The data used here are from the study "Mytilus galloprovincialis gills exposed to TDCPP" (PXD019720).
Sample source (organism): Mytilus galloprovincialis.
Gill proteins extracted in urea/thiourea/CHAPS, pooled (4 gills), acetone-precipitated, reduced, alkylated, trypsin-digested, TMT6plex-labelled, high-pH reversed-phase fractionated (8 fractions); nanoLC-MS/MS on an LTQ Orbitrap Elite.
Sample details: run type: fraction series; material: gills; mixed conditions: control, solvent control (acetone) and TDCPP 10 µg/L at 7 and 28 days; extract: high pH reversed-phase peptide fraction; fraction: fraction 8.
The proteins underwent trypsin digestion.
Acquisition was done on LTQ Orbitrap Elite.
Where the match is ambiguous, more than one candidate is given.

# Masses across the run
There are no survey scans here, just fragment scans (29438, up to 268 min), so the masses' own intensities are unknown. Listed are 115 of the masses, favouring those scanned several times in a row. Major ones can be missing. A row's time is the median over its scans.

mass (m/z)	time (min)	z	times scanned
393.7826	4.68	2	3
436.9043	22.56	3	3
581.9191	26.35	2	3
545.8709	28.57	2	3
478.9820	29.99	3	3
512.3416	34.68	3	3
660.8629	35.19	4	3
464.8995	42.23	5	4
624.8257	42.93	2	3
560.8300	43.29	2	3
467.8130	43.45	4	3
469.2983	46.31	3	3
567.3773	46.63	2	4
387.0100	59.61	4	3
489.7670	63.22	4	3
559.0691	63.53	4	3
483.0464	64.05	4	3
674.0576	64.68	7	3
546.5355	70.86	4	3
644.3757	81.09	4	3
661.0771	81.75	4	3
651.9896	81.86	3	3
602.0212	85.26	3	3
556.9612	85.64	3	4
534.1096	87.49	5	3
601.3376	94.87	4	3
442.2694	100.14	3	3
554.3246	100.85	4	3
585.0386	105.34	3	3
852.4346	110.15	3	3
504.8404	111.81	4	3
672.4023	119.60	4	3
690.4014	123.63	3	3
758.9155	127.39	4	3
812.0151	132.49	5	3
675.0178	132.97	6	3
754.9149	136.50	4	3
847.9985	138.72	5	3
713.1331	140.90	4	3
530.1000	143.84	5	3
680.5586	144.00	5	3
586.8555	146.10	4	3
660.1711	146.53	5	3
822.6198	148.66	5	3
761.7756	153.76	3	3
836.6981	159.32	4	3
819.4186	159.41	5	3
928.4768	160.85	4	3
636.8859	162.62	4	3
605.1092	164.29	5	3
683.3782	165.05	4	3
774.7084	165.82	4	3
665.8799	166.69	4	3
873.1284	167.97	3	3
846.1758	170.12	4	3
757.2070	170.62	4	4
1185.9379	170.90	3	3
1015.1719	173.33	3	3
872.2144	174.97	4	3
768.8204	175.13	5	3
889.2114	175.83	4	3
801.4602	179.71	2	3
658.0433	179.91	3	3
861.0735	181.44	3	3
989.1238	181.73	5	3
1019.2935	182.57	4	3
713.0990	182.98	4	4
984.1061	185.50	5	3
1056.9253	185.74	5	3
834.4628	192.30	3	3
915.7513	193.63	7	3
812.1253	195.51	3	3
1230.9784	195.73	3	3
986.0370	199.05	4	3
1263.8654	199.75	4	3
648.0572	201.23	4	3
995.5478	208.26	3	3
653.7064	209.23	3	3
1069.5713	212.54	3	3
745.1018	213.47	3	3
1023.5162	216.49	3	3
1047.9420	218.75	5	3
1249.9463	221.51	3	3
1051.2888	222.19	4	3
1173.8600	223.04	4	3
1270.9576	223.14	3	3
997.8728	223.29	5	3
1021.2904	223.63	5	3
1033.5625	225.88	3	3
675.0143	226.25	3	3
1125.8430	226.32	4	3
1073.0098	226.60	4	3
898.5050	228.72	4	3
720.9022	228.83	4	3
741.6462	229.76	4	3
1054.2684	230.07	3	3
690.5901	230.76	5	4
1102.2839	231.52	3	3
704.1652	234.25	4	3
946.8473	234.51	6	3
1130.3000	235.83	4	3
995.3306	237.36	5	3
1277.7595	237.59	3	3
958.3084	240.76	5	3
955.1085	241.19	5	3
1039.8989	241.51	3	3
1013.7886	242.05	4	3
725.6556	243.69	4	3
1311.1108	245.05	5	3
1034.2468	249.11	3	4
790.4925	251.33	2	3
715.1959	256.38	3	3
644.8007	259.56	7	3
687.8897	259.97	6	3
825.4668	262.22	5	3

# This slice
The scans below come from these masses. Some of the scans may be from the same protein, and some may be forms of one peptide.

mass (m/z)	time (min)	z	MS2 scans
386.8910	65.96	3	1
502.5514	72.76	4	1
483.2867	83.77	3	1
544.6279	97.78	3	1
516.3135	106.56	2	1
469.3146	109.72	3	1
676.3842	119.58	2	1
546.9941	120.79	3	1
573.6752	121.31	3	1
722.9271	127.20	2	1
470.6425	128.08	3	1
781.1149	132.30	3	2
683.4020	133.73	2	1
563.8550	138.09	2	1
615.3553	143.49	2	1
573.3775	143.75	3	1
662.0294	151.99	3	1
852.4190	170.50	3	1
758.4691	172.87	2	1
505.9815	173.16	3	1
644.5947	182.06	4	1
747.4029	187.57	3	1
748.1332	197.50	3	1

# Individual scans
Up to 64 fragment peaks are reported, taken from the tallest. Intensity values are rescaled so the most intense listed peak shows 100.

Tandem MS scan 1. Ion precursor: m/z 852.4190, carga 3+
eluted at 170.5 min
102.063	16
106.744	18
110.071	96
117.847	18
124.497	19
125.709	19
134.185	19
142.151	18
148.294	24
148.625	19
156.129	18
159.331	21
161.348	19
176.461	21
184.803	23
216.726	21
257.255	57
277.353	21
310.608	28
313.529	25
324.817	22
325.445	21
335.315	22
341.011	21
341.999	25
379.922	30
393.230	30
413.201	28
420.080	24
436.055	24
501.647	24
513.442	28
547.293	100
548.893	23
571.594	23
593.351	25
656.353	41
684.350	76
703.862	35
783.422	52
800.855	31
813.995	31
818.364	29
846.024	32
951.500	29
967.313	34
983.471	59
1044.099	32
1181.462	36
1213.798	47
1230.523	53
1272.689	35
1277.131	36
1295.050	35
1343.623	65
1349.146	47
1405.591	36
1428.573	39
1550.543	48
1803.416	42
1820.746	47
Best candidate: [TMT6plex]-STEHVLGC[Carbamidomethyl]VLC[Carbamidomethyl]SPGC[Carbamidomethyl]FSLFR - very likely, 85% or [TMT6plex]-STEHVIGC[Carbamidomethyl]VLC[Carbamidomethyl]SPGC[Carbamidomethyl]FSLFR - long shot, 5%
Protein: Chitin synthase (MGAL_10B070611, A0A8B6FB78)
Explained peaks, taking the likeliest candidate:
m/z 110.071: immonium H
m/z 547.293: b3+
m/z 656.353: a4+
m/z 684.350: b4+
m/z 783.422: b5+
m/z 983.471: y8+
m/z 1230.523: y10+
m/z 1343.623: y11+

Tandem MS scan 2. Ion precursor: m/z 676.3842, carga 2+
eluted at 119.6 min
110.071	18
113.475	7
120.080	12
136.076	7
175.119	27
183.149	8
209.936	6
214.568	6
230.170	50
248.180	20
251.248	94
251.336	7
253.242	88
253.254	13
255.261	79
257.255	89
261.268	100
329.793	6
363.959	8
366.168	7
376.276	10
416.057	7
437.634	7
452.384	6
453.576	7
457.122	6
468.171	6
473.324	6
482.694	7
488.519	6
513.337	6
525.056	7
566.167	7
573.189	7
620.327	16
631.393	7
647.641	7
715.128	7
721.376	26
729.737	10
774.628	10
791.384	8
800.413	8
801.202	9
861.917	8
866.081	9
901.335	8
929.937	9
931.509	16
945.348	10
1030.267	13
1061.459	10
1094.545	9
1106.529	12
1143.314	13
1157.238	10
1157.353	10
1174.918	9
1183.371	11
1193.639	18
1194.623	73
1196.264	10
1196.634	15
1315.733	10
Best candidate: [TMT6plex]-MTSATPIFVR - likely, 65% or none of these - long shot, 35%
Protein: Uncharacterized protein (MGAL_10B086313, A0A8B6H7L9), if the peptide is right
Explained peaks:
m/z 120.080: immonium F
m/z 175.119: y1+
m/z 230.170: intact tag
m/z 620.327: b4+
m/z 631.393: y5+
m/z 721.376: b5+
m/z 800.413: b6-H2O+
m/z 931.509: b7+

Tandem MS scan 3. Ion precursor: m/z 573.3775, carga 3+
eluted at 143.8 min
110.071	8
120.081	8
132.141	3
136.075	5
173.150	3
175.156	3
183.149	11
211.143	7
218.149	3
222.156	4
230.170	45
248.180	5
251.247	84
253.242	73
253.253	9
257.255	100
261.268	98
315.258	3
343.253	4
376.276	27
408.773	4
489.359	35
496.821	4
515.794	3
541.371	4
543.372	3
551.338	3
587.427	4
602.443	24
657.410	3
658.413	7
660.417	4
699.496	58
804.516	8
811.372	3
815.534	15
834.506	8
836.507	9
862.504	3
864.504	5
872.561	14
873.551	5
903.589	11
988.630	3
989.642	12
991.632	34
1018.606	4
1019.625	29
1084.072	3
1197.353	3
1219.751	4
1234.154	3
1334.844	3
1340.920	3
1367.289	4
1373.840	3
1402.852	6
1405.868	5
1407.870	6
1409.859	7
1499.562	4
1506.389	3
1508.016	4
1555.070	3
Best candidate: [TMT6plex]-K[TMT6plex]LDGFPLLK[TMT6plex] - near certain, 99%
Protein: U2 small nuclear ribonucleoprotein A (MGAL_10B017429, A0A8B6HLT9)
Explained peaks:
m/z 120.081: immonium F
m/z 230.170: intact tag
m/z 376.276: y1+
m/z 489.359: y2+
m/z 587.427: b1+
m/z 602.443: y3+
m/z 699.496: y4+
m/z 815.534: b3+
m/z 872.561: b4+
m/z 903.589: y6+
m/z 991.632: a5+
m/z 1018.606: y7+
m/z 1019.625: b5+

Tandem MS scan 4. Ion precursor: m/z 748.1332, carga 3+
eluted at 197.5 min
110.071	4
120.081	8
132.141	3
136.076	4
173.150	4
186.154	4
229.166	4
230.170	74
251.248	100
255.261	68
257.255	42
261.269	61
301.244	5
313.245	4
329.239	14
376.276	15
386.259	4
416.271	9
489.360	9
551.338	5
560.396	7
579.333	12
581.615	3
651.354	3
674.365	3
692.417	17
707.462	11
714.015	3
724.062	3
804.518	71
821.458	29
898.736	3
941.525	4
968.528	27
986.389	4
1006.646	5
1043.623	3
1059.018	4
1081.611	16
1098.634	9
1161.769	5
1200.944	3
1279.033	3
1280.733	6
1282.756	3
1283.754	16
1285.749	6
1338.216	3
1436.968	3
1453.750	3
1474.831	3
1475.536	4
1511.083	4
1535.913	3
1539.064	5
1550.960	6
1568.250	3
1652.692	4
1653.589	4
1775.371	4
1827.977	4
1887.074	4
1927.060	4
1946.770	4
Best candidate: [TMT6plex]-VSYIEFLK[TMT6plex]PFALK[TMT6plex] - near certain, 99%
Protein: EF-hand domain-containing protein (MGAL_10B044847, A0A8B6BEK1)
Explained peaks:
m/z 120.081: immonium F
m/z 136.076: immonium Y
m/z 230.170: intact tag
m/z 301.244: a1+
m/z 329.239: b1+
m/z 376.276: y1+
m/z 416.271: b2+
m/z 489.360: y2+
m/z 551.338: a3+
m/z 560.396: y3+
m/z 579.333: b3+
m/z 692.417: b4+
m/z 707.462: y4+
m/z 804.518: y5+
m/z 821.458: b5+
m/z 968.528: b6+
m/z 1081.611: b7+
m/z 1161.769: y6+
m/z 1535.913: b9+
m/z 1550.960: y9+

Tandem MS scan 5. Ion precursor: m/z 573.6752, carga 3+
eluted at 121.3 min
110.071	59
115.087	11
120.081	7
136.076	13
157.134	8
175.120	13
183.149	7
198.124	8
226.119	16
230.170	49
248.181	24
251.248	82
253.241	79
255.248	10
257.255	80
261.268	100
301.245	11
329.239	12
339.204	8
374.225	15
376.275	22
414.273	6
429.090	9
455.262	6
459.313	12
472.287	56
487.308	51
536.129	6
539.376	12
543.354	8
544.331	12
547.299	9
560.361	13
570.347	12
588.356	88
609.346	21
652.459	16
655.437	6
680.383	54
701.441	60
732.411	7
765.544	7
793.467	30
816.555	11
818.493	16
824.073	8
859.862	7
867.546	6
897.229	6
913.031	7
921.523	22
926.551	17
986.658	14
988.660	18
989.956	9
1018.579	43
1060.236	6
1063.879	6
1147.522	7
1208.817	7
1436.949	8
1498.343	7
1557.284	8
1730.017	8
Best candidate: [TMT6plex]-SGITLPQIAHPLSR - near certain, 99%
Protein: EF-hand domain-containing protein (MGAL_10B044847, A0A8B6BEK1)
Explained peaks:
m/z 110.071: immonium H
m/z 175.120: y1+
m/z 198.124: internal-PQ-CO
m/z 226.119: internal-PQ
m/z 230.170: intact tag
m/z 339.204: internal-LPQ
m/z 374.225: b2+
m/z 455.262: y4-NH3+
m/z 459.313: a3+
m/z 472.287: y4+
m/z 487.308: b3+
m/z 547.299: internal-PQIAH
m/z 560.361: a4+
m/z 570.347: b4-H2O+
m/z 588.356: b4+
m/z 609.346: y5+
m/z 680.383: y6+
m/z 701.441: b5+
m/z 793.467: y7+
m/z 921.523: y8+
m/z 926.551: b7+
m/z 1018.579: y9+

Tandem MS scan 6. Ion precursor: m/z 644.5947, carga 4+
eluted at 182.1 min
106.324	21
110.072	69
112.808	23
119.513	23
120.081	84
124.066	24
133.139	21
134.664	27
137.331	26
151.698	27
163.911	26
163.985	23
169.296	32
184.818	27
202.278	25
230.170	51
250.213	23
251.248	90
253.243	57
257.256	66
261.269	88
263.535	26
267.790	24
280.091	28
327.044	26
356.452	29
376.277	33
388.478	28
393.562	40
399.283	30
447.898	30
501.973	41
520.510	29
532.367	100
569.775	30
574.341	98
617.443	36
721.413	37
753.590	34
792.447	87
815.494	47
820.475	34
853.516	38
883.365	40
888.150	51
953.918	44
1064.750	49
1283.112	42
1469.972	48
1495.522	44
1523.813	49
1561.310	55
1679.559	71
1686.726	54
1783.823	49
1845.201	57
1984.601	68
Best candidate: [TMT6plex]-SVSAFAPIC[Carbamidomethyl]NPINC[Carbamidomethyl]PWGVK[TMT6plex] - very likely, 90%
Protein: S-formylglutathione hydrolase (MGAL_10B010033, A0A8B6ED11)
Explained peaks:
m/z 120.081: immonium F
m/z 230.170: intact tag
m/z 376.277: y1+
m/z 532.367: y3+
m/z 574.341: b4+
m/z 721.413: b5+
m/z 792.447: b6+
m/z 815.494: y5+

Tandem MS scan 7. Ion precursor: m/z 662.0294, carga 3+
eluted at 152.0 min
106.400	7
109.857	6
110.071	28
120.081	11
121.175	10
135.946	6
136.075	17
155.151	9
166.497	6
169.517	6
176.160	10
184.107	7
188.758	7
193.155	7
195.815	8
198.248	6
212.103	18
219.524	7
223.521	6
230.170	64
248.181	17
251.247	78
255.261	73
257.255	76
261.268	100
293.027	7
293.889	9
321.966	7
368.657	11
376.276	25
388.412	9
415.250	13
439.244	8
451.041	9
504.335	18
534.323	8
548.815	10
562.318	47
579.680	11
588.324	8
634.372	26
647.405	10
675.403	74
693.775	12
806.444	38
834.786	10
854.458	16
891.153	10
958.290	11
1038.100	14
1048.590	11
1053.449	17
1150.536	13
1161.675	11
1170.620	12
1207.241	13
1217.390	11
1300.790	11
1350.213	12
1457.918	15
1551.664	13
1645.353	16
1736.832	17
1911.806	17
Best candidate: [TMT6plex]-GQFLMPNIGYGSNK[TMT6plex] - near certain, 99%
Protein: 60S ribosomal protein L32 (MGAL_10B075356, A0A8B6HBC0)
Explained peaks:
m/z 120.081: immonium F
m/z 136.075: immonium Y
m/z 230.170: intact tag
m/z 376.276: y1+
m/z 415.250: b2+
m/z 534.323: a3+
m/z 562.318: b3+
m/z 634.372: y4+
m/z 647.405: a4+
m/z 675.403: b4+
m/z 806.444: b5+
m/z 854.458: y6+
m/z 1170.620: b9-NH3+

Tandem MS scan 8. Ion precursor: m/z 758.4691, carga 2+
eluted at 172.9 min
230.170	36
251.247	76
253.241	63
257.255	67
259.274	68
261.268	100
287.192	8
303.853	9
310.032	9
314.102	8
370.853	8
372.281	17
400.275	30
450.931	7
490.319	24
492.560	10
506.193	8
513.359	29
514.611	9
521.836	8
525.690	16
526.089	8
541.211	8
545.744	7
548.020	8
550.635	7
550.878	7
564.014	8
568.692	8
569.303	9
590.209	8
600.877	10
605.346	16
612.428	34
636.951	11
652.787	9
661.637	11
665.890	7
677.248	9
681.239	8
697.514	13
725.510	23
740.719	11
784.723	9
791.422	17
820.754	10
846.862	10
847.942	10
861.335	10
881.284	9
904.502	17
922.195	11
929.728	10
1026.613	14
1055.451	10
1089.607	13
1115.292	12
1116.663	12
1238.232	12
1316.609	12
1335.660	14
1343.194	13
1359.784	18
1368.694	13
Best candidate: [TMT6plex]-GLIVLWDNK[TMT6plex] - near certain, 99%
Protein: Lethal(2) giant larvae protein (MGAL_10B029402, A0A8B6C278)
Explained peaks:
m/z 230.170: intact tag
m/z 287.192: b1+
m/z 372.281: a2+
m/z 400.275: b2+
m/z 490.319: y2+
m/z 513.359: b3+
m/z 605.346: y3+
m/z 612.428: b4+
m/z 697.514: a5+
m/z 725.510: b5+
m/z 791.422: y4+
m/z 904.502: y5+
m/z 1026.613: b7+
m/z 1116.663: y7+

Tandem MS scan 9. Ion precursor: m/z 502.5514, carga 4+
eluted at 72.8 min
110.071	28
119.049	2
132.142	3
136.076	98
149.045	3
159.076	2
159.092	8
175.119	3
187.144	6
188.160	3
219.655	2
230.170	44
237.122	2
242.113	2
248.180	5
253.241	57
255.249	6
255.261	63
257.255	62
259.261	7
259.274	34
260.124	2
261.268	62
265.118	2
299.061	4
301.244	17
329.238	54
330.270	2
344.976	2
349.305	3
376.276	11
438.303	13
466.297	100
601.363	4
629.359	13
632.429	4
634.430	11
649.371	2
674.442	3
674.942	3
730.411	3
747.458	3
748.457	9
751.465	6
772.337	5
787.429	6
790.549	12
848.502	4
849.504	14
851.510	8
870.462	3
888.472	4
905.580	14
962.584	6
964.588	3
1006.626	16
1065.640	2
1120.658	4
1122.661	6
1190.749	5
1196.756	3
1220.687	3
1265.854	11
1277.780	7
Best candidate: [TMT6plex]-VHYTGTLTN[Deamidated]GK[TMT6plex]K[TMT6plex] - near certain, 99%
Protein: peptidylprolyl isomerase (MGAL_10B090571, A0A8B6EBJ6)
Explained peaks:
m/z 110.071: immonium H
m/z 136.076: immonium Y
m/z 159.076: internal-TG
m/z 230.170: intact tag
m/z 237.122: internal-YT-CO
m/z 242.113: internal-TGT-H2O
m/z 260.124: internal-TGT
m/z 265.118: internal-YT
m/z 301.244: a1+
m/z 329.238: b1+
m/z 376.276: y1+
m/z 438.303: a2+
m/z 466.297: b2+
m/z 601.363: a3+
m/z 629.359: b3+
m/z 730.411: b4+
m/z 787.429: b5+
m/z 790.549: y3+
m/z 870.462: b6-H2O+
m/z 888.472: b6+
m/z 905.580: y4+
m/z 1006.626: y5+
m/z 1277.780: y8+

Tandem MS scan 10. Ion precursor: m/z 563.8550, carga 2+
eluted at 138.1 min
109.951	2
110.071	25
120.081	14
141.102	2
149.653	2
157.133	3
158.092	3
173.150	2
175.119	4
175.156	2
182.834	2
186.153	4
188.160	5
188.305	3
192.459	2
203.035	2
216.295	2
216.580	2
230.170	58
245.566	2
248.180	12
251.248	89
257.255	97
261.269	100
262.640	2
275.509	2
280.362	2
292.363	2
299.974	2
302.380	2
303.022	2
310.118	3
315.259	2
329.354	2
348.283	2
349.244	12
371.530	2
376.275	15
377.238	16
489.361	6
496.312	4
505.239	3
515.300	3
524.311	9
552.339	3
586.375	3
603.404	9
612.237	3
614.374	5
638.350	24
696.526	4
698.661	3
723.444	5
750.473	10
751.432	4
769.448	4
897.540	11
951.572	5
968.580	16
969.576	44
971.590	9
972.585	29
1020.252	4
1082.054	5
Best candidate: unidentified

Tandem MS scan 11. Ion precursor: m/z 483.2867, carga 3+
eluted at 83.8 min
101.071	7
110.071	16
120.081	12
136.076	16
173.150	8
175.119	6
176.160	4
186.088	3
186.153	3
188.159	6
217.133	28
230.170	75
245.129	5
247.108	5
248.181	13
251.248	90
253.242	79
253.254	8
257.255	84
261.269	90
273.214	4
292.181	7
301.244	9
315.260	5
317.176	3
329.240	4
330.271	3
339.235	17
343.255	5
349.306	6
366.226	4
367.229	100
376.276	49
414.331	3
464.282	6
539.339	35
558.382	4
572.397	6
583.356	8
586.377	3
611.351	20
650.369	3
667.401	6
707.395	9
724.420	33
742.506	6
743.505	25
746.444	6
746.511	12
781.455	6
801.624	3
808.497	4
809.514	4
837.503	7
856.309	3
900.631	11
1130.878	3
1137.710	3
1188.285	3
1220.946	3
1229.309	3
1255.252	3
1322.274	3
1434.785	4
Best candidate: [TMT6plex]-HPFLGQYK[TMT6plex] - near certain, 99%
Protein: Putative selenate reductase molybdopterin-binding subunit (MGAL_10B083158, A0A8B6D0K8)
Explained peaks:
m/z 101.071: immonium Q
m/z 110.071: immonium H
m/z 120.081: immonium F
m/z 136.076: immonium Y
m/z 230.170: intact tag
m/z 339.235: a1+
m/z 367.229: b1+
m/z 376.276: y1+
m/z 464.282: b2+
m/z 539.339: y2+
m/z 583.356: a3+
m/z 611.351: b3+
m/z 650.369: y3-NH3+
m/z 667.401: y3+
m/z 707.395: y4-NH3+
m/z 724.420: y4+
m/z 781.455: b5+
m/z 837.503: y5+

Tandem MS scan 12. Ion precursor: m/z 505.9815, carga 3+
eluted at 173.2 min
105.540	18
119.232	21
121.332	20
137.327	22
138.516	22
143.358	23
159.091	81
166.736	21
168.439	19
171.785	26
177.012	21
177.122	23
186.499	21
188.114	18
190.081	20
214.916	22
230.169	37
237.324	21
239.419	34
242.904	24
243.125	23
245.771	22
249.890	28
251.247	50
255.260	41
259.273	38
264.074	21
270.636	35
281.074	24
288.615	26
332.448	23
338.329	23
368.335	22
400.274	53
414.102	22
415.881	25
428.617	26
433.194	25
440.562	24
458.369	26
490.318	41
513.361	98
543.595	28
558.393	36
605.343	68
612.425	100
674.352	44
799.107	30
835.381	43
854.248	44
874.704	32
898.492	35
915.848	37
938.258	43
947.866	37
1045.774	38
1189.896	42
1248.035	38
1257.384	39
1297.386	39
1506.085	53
Same neutral mass as scan 8, in a different charge state and at about the same time. The peaks in common include scan 8's b2+, b3+, b4+, y2+ and y3+.
Best candidate: [TMT6plex]-GLIVLWDNK[TMT6plex] - near certain, 98%
Protein: Lethal(2) giant larvae protein (MGAL_10B029402, A0A8B6C278)
Explained peaks:
m/z 159.091: immonium W
m/z 230.169: intact tag
m/z 400.274: b2+
m/z 490.318: y2+
m/z 513.361: b3+
m/z 605.343: y3+
m/z 612.425: b4+

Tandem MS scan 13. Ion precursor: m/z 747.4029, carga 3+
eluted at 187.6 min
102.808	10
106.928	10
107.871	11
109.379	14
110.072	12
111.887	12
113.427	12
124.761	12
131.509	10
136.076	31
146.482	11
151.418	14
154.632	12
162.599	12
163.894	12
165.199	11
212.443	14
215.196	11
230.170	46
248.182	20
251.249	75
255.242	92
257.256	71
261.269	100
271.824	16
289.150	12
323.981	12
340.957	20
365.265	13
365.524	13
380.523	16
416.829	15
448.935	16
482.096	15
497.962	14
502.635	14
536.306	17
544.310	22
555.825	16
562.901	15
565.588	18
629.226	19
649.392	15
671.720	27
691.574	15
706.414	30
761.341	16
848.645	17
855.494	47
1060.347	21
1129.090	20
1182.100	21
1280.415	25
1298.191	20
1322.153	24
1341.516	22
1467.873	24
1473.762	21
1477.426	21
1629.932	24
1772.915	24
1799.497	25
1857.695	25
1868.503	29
Best candidate: [TMT6plex]-GWAPTLIGYSMQGIC[Carbamidomethyl]K[TMT6plex] - toss-up, 60% or none of these - toss-up, 40%
Protein: Solute carrier family 25 (Mitochondrial phosphate transporter), member 3 (MGAL_10B006256, A0A8B6FIW7), if the peptide is right
Explained peaks:
m/z 136.076: immonium Y
m/z 230.170: intact tag
m/z 536.306: y2+
m/z 544.310: b3+
m/z 649.392: y3+
m/z 706.414: y4+
m/z 855.494: b6+

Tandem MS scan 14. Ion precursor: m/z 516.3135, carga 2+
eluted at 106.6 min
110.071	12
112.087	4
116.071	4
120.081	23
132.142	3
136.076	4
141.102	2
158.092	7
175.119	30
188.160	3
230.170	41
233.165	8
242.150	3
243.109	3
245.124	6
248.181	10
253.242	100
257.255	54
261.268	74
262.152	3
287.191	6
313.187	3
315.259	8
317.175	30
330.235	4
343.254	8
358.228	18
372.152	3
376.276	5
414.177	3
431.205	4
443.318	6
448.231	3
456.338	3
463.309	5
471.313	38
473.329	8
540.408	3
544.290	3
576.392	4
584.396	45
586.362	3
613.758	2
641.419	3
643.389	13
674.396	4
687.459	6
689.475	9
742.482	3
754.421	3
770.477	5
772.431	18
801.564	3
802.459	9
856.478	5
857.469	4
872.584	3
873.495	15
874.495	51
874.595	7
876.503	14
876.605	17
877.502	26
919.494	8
Best candidate: [TMT6plex]-GAILWSR - near certain, 99%
Protein: Uncharacterized protein (MGAL_10B036867, A0A8B6H2K2)
Explained peaks:
m/z 112.087: immonium R-NH3
m/z 158.092: y1-NH3+
m/z 175.119: y1+
m/z 230.170: intact tag
m/z 245.124: y2-NH3+
m/z 262.152: y2+
m/z 287.191: b1+
m/z 330.235: a2+
m/z 358.228: b2+
m/z 431.205: y3-NH3+
m/z 443.318: a3+
m/z 448.231: y3+
m/z 471.313: b3+
m/z 544.290: y4-NH3+
m/z 584.396: b4+
m/z 674.396: y5+
m/z 742.482: a5+
m/z 770.477: b5+

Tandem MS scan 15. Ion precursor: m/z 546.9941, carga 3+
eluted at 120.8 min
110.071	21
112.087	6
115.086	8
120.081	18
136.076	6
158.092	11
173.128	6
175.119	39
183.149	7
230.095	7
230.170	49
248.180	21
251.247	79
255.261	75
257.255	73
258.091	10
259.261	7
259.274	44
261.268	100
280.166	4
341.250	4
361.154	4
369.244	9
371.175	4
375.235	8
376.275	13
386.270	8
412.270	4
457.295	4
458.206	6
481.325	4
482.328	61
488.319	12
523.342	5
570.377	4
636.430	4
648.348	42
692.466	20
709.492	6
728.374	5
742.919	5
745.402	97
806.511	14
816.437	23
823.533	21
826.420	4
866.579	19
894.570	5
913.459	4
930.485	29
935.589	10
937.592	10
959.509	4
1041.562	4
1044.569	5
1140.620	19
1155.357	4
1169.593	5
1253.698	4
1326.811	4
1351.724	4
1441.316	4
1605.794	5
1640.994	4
Best candidate: [TMT6plex]-RLPLNAPC[Carbamidomethyl]LSLR - near certain, 99%
Protein: PFL domain-containing protein (MGAL_10B084225, A0A8B6H7L8)
Explained peaks:
m/z 112.087: immonium R-NH3
m/z 158.092: y1-NH3+
m/z 175.119: y1+
m/z 230.170: intact tag
m/z 361.154: internal-C[Carbamidomethyl]LS
m/z 371.175: internal-PC[Carbamidomethyl]L
m/z 375.235: y3+
m/z 386.270: b1+
m/z 412.270: b5++
m/z 458.206: internal-PC[Carbamidomethyl]LS
m/z 482.328: b2-NH3+
m/z 488.319: y4+
m/z 648.348: y5+
m/z 692.466: b4-NH3+
m/z 709.492: b4+
m/z 728.374: y6-NH3+
m/z 745.402: y6+
m/z 806.511: b5-NH3+
m/z 816.437: y7+
m/z 823.533: b5+
m/z 866.579: a6+
m/z 894.570: b6+
m/z 913.459: y8-NH3+
m/z 930.485: y8+
m/z 1140.620: y10+
m/z 1253.698: y11+

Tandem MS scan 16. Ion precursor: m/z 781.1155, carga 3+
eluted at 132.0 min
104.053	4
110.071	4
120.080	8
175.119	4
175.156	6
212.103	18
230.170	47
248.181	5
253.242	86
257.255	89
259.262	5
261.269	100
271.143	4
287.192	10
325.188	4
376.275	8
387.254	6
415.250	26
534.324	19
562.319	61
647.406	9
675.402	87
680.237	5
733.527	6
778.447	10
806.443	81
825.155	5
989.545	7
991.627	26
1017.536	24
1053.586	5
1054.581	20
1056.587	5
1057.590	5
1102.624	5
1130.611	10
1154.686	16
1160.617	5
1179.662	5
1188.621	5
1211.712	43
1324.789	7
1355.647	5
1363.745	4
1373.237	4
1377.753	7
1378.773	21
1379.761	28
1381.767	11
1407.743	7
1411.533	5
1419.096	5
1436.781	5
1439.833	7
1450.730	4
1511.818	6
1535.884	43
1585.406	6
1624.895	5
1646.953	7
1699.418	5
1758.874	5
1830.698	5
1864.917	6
Relative to scan 7, this peptide measures about 357.26 Da heavier. Recurring here: that scan's b2+, b3+, b4+, b5+ and y1+. Moved by the same mass: that scan's y4+ to 991.627 (y5+ here), y6+ to 1211.712 (y7+ here).
Best candidate: [TMT6plex]-GQFLMPNIGYGSNK[TMT6plex]K[TMT6plex] - near certain, 99%
Protein: 60S ribosomal protein L32 (MGAL_10B075356, A0A8B6HBC0)
Explained peaks:
m/z 104.053: immonium M
m/z 120.080: immonium F
m/z 212.103: internal-PN
m/z 230.170: intact tag
m/z 287.192: b1+
m/z 325.188: internal-PNI
m/z 376.275: y1+
m/z 387.254: a2+
m/z 415.250: b2+
m/z 534.324: a3+
m/z 562.319: b3+
m/z 647.406: a4+
m/z 675.402: b4+
m/z 733.527: y2+
m/z 778.447: a5+
m/z 806.443: b5+
m/z 989.545: a7+
m/z 991.627: y5+
m/z 1017.536: b7+
m/z 1102.624: a8+
m/z 1130.611: b8+
m/z 1154.686: y6+
m/z 1211.712: y7+
m/z 1324.789: y8+
m/z 1407.743: b11+
m/z 1535.884: y10+

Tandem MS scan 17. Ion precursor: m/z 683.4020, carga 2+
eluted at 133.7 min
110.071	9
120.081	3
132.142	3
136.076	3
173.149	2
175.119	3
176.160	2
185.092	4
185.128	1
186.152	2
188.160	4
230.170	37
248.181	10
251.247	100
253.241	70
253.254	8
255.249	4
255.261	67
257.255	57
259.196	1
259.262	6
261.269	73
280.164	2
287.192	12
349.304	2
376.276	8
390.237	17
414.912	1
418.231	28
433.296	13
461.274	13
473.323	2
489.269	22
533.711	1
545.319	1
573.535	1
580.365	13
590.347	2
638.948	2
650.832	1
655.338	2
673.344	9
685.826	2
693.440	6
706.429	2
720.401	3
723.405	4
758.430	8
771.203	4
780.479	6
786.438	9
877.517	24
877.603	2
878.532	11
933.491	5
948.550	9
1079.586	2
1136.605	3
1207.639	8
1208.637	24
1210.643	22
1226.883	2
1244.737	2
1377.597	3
Best candidate: [TMT6plex]-GMAPSLFGK[TMT6plex] - near certain, 99%
Protein: EF-hand domain-containing protein (MGAL_10B044847, A0A8B6BEK1)
Explained peaks:
m/z 120.081: immonium F
m/z 230.170: intact tag
m/z 259.196: a1+
m/z 287.192: b1+
m/z 376.276: y1+
m/z 390.237: a2+
m/z 418.231: b2+
m/z 433.296: y2+
m/z 461.274: a3+
m/z 489.269: b3+
m/z 580.365: y3+
m/z 655.338: b5-H2O+
m/z 673.344: b5+
m/z 693.440: y4+
m/z 780.479: y5+
m/z 786.438: b6+
m/z 933.491: b7+

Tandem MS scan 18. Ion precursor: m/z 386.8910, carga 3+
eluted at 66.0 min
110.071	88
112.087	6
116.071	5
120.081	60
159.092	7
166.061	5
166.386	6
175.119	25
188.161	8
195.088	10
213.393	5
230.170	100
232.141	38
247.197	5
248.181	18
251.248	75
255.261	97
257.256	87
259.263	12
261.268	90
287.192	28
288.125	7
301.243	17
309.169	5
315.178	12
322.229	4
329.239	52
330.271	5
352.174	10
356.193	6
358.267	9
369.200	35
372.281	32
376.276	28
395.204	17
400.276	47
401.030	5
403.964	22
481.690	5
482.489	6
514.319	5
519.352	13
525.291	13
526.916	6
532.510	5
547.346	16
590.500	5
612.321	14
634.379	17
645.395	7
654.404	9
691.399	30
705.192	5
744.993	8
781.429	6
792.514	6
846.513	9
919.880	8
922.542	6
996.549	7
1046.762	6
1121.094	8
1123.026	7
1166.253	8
Best candidate: [TMT6plex]-GLFSGVHGR - near certain, 99%
Protein: Structural maintenance of chromosomes protein (MGAL_10B028162, A0A8B6FDQ4)
Explained peaks:
m/z 110.071: immonium H
m/z 112.087: immonium R-NH3
m/z 120.081: immonium F
m/z 175.119: y1+
m/z 230.170: intact tag
m/z 232.141: y2+
m/z 287.192: b1+
m/z 352.174: y3-NH3+
m/z 369.200: y3+
m/z 372.281: a2+
m/z 400.276: b2+
m/z 519.352: a3+
m/z 525.291: y5+
m/z 547.346: b3+
m/z 612.321: y6+
m/z 634.379: b4+
m/z 691.399: b5+

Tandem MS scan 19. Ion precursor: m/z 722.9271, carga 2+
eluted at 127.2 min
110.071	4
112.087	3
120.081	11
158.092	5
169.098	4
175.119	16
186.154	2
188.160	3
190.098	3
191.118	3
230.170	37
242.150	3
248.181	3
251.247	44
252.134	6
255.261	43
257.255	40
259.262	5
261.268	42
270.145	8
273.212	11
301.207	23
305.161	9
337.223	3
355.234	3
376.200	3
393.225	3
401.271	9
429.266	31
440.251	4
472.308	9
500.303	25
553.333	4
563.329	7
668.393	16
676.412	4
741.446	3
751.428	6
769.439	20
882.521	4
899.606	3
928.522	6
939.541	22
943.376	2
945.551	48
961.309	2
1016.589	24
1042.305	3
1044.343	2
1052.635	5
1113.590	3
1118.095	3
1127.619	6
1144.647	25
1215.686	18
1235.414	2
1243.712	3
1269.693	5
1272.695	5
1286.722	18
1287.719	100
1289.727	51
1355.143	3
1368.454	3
Best candidate: [TMT6plex]-AQAPATIGLAFR - near certain, 99%
Protein: Elongin-B (MGAL_10B029034, A0A8B6FP56)
Explained peaks:
m/z 112.087: immonium R-NH3
m/z 120.081: immonium F
m/z 158.092: y1-NH3+
m/z 169.098: internal-AP
m/z 175.119: y1+
m/z 230.170: intact tag
m/z 242.150: internal-GLA
m/z 252.134: internal-PAT-H2O
m/z 270.145: internal-PAT
m/z 273.212: a1+
m/z 301.207: b1+
m/z 305.161: y2-NH3+
m/z 355.234: internal-IGLA
m/z 376.200: y3-NH3+
m/z 393.225: y3+
m/z 401.271: a2+
m/z 429.266: b2+
m/z 440.251: internal-PATIG
m/z 472.308: a3+
m/z 500.303: b3+
m/z 553.333: internal-PATIGL
m/z 563.329: y5+
m/z 668.393: b5+
m/z 676.412: y6+
m/z 741.446: a6+
m/z 751.428: b6-H2O+
m/z 769.439: b6+
m/z 882.521: b7+
m/z 928.522: y9-NH3+
m/z 939.541: b8+
m/z 945.551: y9+
m/z 1016.589: y10+
m/z 1052.635: b9+
m/z 1127.619: y11-NH3+
m/z 1144.647: y11+

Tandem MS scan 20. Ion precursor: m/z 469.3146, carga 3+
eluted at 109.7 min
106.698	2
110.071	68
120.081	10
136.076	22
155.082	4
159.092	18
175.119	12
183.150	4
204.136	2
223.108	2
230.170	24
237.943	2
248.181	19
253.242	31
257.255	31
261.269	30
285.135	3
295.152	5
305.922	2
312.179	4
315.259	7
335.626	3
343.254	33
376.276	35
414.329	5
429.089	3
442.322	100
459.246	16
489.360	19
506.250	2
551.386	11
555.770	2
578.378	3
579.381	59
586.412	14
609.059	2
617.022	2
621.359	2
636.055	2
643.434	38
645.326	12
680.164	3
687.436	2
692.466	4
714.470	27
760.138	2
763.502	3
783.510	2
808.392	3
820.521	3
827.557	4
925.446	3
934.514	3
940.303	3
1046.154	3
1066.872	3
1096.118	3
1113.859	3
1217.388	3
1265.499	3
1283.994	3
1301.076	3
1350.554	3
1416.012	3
Best candidate: [TMT6plex]-LVHLAGPLK[TMT6plex] - near certain, 99%
Protein: Uncharacterized protein (MGAL_10B088309, A0A8B6G622)
Explained peaks:
m/z 110.071: immonium H
m/z 155.082: internal-GP
m/z 230.170: intact tag
m/z 315.259: a1+
m/z 343.254: b1+
m/z 376.276: y1+
m/z 414.329: a2+
m/z 442.322: b2+
m/z 489.360: y2+
m/z 551.386: a3+
m/z 579.381: b3+
m/z 586.412: y3+
m/z 643.434: y4+
m/z 692.466: b4+
m/z 714.470: y5+
m/z 763.502: b5+
m/z 820.521: b6+
m/z 827.557: y6+

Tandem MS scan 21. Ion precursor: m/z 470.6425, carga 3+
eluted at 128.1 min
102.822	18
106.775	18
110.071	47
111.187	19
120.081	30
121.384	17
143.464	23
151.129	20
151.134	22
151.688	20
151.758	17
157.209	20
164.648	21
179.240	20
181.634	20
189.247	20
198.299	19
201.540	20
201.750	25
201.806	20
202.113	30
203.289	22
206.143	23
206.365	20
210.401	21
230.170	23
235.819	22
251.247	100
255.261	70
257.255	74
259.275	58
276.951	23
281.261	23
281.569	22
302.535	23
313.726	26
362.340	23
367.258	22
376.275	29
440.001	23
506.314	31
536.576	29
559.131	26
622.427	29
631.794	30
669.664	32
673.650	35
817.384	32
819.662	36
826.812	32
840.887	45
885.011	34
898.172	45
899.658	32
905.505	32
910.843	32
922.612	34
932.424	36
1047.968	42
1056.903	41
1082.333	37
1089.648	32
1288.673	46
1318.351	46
Best candidate: not identified

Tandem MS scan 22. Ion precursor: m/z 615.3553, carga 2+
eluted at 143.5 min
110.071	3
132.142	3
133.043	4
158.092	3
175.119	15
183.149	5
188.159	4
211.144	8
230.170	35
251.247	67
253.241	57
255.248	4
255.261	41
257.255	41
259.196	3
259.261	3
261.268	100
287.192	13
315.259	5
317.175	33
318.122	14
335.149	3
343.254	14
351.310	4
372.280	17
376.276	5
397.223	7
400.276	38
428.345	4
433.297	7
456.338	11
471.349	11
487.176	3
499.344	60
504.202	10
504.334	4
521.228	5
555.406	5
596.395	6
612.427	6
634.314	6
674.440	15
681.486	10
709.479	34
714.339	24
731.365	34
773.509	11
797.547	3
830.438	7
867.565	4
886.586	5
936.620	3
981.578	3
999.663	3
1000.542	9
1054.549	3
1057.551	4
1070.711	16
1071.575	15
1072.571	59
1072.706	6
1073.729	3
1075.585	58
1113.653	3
Best candidate: [TMT6plex]-GLVPLWC[Carbamidomethyl]R - near certain, 99%
Protein: Solute carrier family 25 (Mitochondrial phosphate transporter), member 3 (MGAL_10B006256, A0A8B6FIW7)
Explained peaks:
m/z 133.043: immonium C(cam)
m/z 158.092: y1-NH3+
m/z 175.119: y1+
m/z 230.170: intact tag
m/z 259.196: a1+
m/z 287.192: b1+
m/z 318.122: y2-NH3+
m/z 335.149: y2+
m/z 372.280: a2+
m/z 397.223: internal-PLW
m/z 400.276: b2+
m/z 471.349: a3+
m/z 499.344: b3+
m/z 504.202: y3-NH3+
m/z 521.228: y3+
m/z 596.395: b4+
m/z 634.314: y4+
m/z 681.486: a5+
m/z 709.479: b5+
m/z 714.339: y5-NH3+
m/z 731.365: y5+
m/z 830.438: y6+
Another precursor seems to contribute: [TMT6plex]-LLVGLAGK[TMT6plex]/2 at m/z 614.92, with y1+ 376.276, y2+ 433.297, b2+ 456.338, y3+ 504.334, b3+ 555.406, b4+ 612.427, y5+ 674.440, y6+ 773.509, y7+ 886.586

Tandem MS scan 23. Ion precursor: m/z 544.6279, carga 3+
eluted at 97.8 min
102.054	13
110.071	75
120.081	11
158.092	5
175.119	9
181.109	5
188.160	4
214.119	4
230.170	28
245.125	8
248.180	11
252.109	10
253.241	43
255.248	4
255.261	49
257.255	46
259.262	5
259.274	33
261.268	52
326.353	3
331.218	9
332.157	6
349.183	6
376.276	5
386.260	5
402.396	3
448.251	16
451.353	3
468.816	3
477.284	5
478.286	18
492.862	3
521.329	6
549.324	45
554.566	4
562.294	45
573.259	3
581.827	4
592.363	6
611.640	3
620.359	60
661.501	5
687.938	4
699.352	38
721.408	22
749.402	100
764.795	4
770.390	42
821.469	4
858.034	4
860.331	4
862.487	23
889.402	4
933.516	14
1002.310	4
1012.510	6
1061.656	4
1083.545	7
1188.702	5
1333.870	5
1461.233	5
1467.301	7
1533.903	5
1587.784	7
Best candidate: [TMT6plex]-TFAAEIAHNVSSR - near certain, 99%
Protein: 60S ribosomal protein L32 (MGAL_10B075356, A0A8B6HBC0)
Explained peaks:
m/z 102.054: immonium E
m/z 110.071: immonium H
m/z 120.081: immonium F
m/z 158.092: y1-NH3+
m/z 175.119: y1+
m/z 214.119: internal-NV
m/z 230.170: intact tag
m/z 245.125: y2-NH3+
m/z 252.109: internal-HN
m/z 331.218: b1+
m/z 332.157: y3-NH3+
m/z 349.183: y3+
m/z 448.251: y4+
m/z 478.286: b2+
m/z 521.329: a3+
m/z 549.324: b3+
m/z 562.294: y5+
m/z 592.363: a4+
m/z 620.359: b4+
m/z 699.352: y6+
m/z 721.408: a5+
m/z 749.402: b5+
m/z 770.390: y7+
m/z 862.487: b6+
m/z 933.516: b7+
m/z 1012.510: y9+
m/z 1083.545: y10+

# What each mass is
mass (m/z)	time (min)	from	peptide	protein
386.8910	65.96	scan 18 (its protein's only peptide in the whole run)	[TMT6plex]-GLFSGVHGR	Structural maintenance of chromosomes protein (A0A8B6FDQ4) (rests on one peptide)
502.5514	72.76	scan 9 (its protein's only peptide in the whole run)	[TMT6plex]-VHYTGTLTN[Deamidated]GK[TMT6plex]K[TMT6plex]	peptidylprolyl isomerase (A0A8B6EBJ6) (rests on one peptide)
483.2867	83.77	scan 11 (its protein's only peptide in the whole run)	[TMT6plex]-HPFLGQYK[TMT6plex]	Putative selenate reductase molybdopterin-binding subunit (A0A8B6D0K8) (rests on one peptide)
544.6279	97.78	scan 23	[TMT6plex]-TFAAEIAHNVSSR	60S ribosomal protein L32 (A0A8B6HBC0)
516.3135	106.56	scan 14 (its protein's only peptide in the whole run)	[TMT6plex]-GAILWSR	Uncharacterized protein (A0A8B6H2K2) (rests on one peptide)
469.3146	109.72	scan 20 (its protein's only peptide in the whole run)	[TMT6plex]-LVHLAGPLK[TMT6plex]	Uncharacterized protein (A0A8B6G622) (rests on one peptide)
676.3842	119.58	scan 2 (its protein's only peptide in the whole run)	[TMT6plex]-MTSATPIFVR (uncertain)	Uncharacterized protein (A0A8B6H7L9), if the peptide is right (rests on one peptide)
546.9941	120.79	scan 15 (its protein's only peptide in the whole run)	[TMT6plex]-RLPLNAPC[Carbamidomethyl]LSLR	PFL domain-containing protein (A0A8B6H7L8) (rests on one peptide)
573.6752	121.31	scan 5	[TMT6plex]-SGITLPQIAHPLSR	EF-hand domain-containing protein (A0A8B6BEK1)
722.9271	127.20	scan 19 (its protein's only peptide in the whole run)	[TMT6plex]-AQAPATIGLAFR	Elongin-B (A0A8B6FP56) (rests on one peptide)
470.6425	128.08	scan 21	unassigned	-
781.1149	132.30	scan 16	[TMT6plex]-GQFLMPNIGYGSNK[TMT6plex]K[TMT6plex]	60S ribosomal protein L32 (A0A8B6HBC0)
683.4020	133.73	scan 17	[TMT6plex]-GMAPSLFGK[TMT6plex]	EF-hand domain-containing protein (A0A8B6BEK1)
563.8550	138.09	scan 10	unassigned	-
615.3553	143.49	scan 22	[TMT6plex]-GLVPLWC[Carbamidomethyl]R	Solute carrier family 25 (Mitochondrial phosphate transporter), member 3 (A0A8B6FIW7)
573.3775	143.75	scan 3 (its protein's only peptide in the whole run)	[TMT6plex]-K[TMT6plex]LDGFPLLK[TMT6plex]	U2 small nuclear ribonucleoprotein A (A0A8B6HLT9) (rests on one peptide)
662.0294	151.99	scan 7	[TMT6plex]-GQFLMPNIGYGSNK[TMT6plex]	60S ribosomal protein L32 (A0A8B6HBC0)
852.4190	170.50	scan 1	[TMT6plex]-STEHVLGC[Carbamidomethyl]VLC[Carbamidomethyl]SPGC[Carbamidomethyl]FSLFR	Chitin synthase (A0A8B6FB78)
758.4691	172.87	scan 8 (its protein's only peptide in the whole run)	[TMT6plex]-GLIVLWDNK[TMT6plex]	Lethal(2) giant larvae protein (A0A8B6C278) (rests on one peptide)
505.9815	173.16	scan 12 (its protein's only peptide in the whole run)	[TMT6plex]-GLIVLWDNK[TMT6plex]	Lethal(2) giant larvae protein (A0A8B6C278) (rests on one peptide)
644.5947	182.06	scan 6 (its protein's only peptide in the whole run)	[TMT6plex]-SVSAFAPIC[Carbamidomethyl]NPINC[Carbamidomethyl]PWGVK[TMT6plex]	S-formylglutathione hydrolase (A0A8B6ED11) (rests on one peptide)
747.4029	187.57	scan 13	[TMT6plex]-GWAPTLIGYSMQGIC[Carbamidomethyl]K[TMT6plex] (uncertain)	Solute carrier family 25 (Mitochondrial phosphate transporter), member 3 (A0A8B6FIW7), if the peptide is right
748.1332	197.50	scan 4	[TMT6plex]-VSYIEFLK[TMT6plex]PFALK[TMT6plex]	EF-hand domain-containing protein (A0A8B6BEK1)

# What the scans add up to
- Scans 4, 5 and 17: 3 peptides of EF-hand domain-containing protein (MGAL_10B044847, A0A8B6BEK1). These scans cover residues 19-32, 578-586 and 812-824 of its 948 residues.
- Scans 7, 16 and 23: 3 peptides of 60S ribosomal protein L32 (MGAL_10B075356, A0A8B6HBC0). These scans cover residues 50-64 and 93-105 of its 134 residues.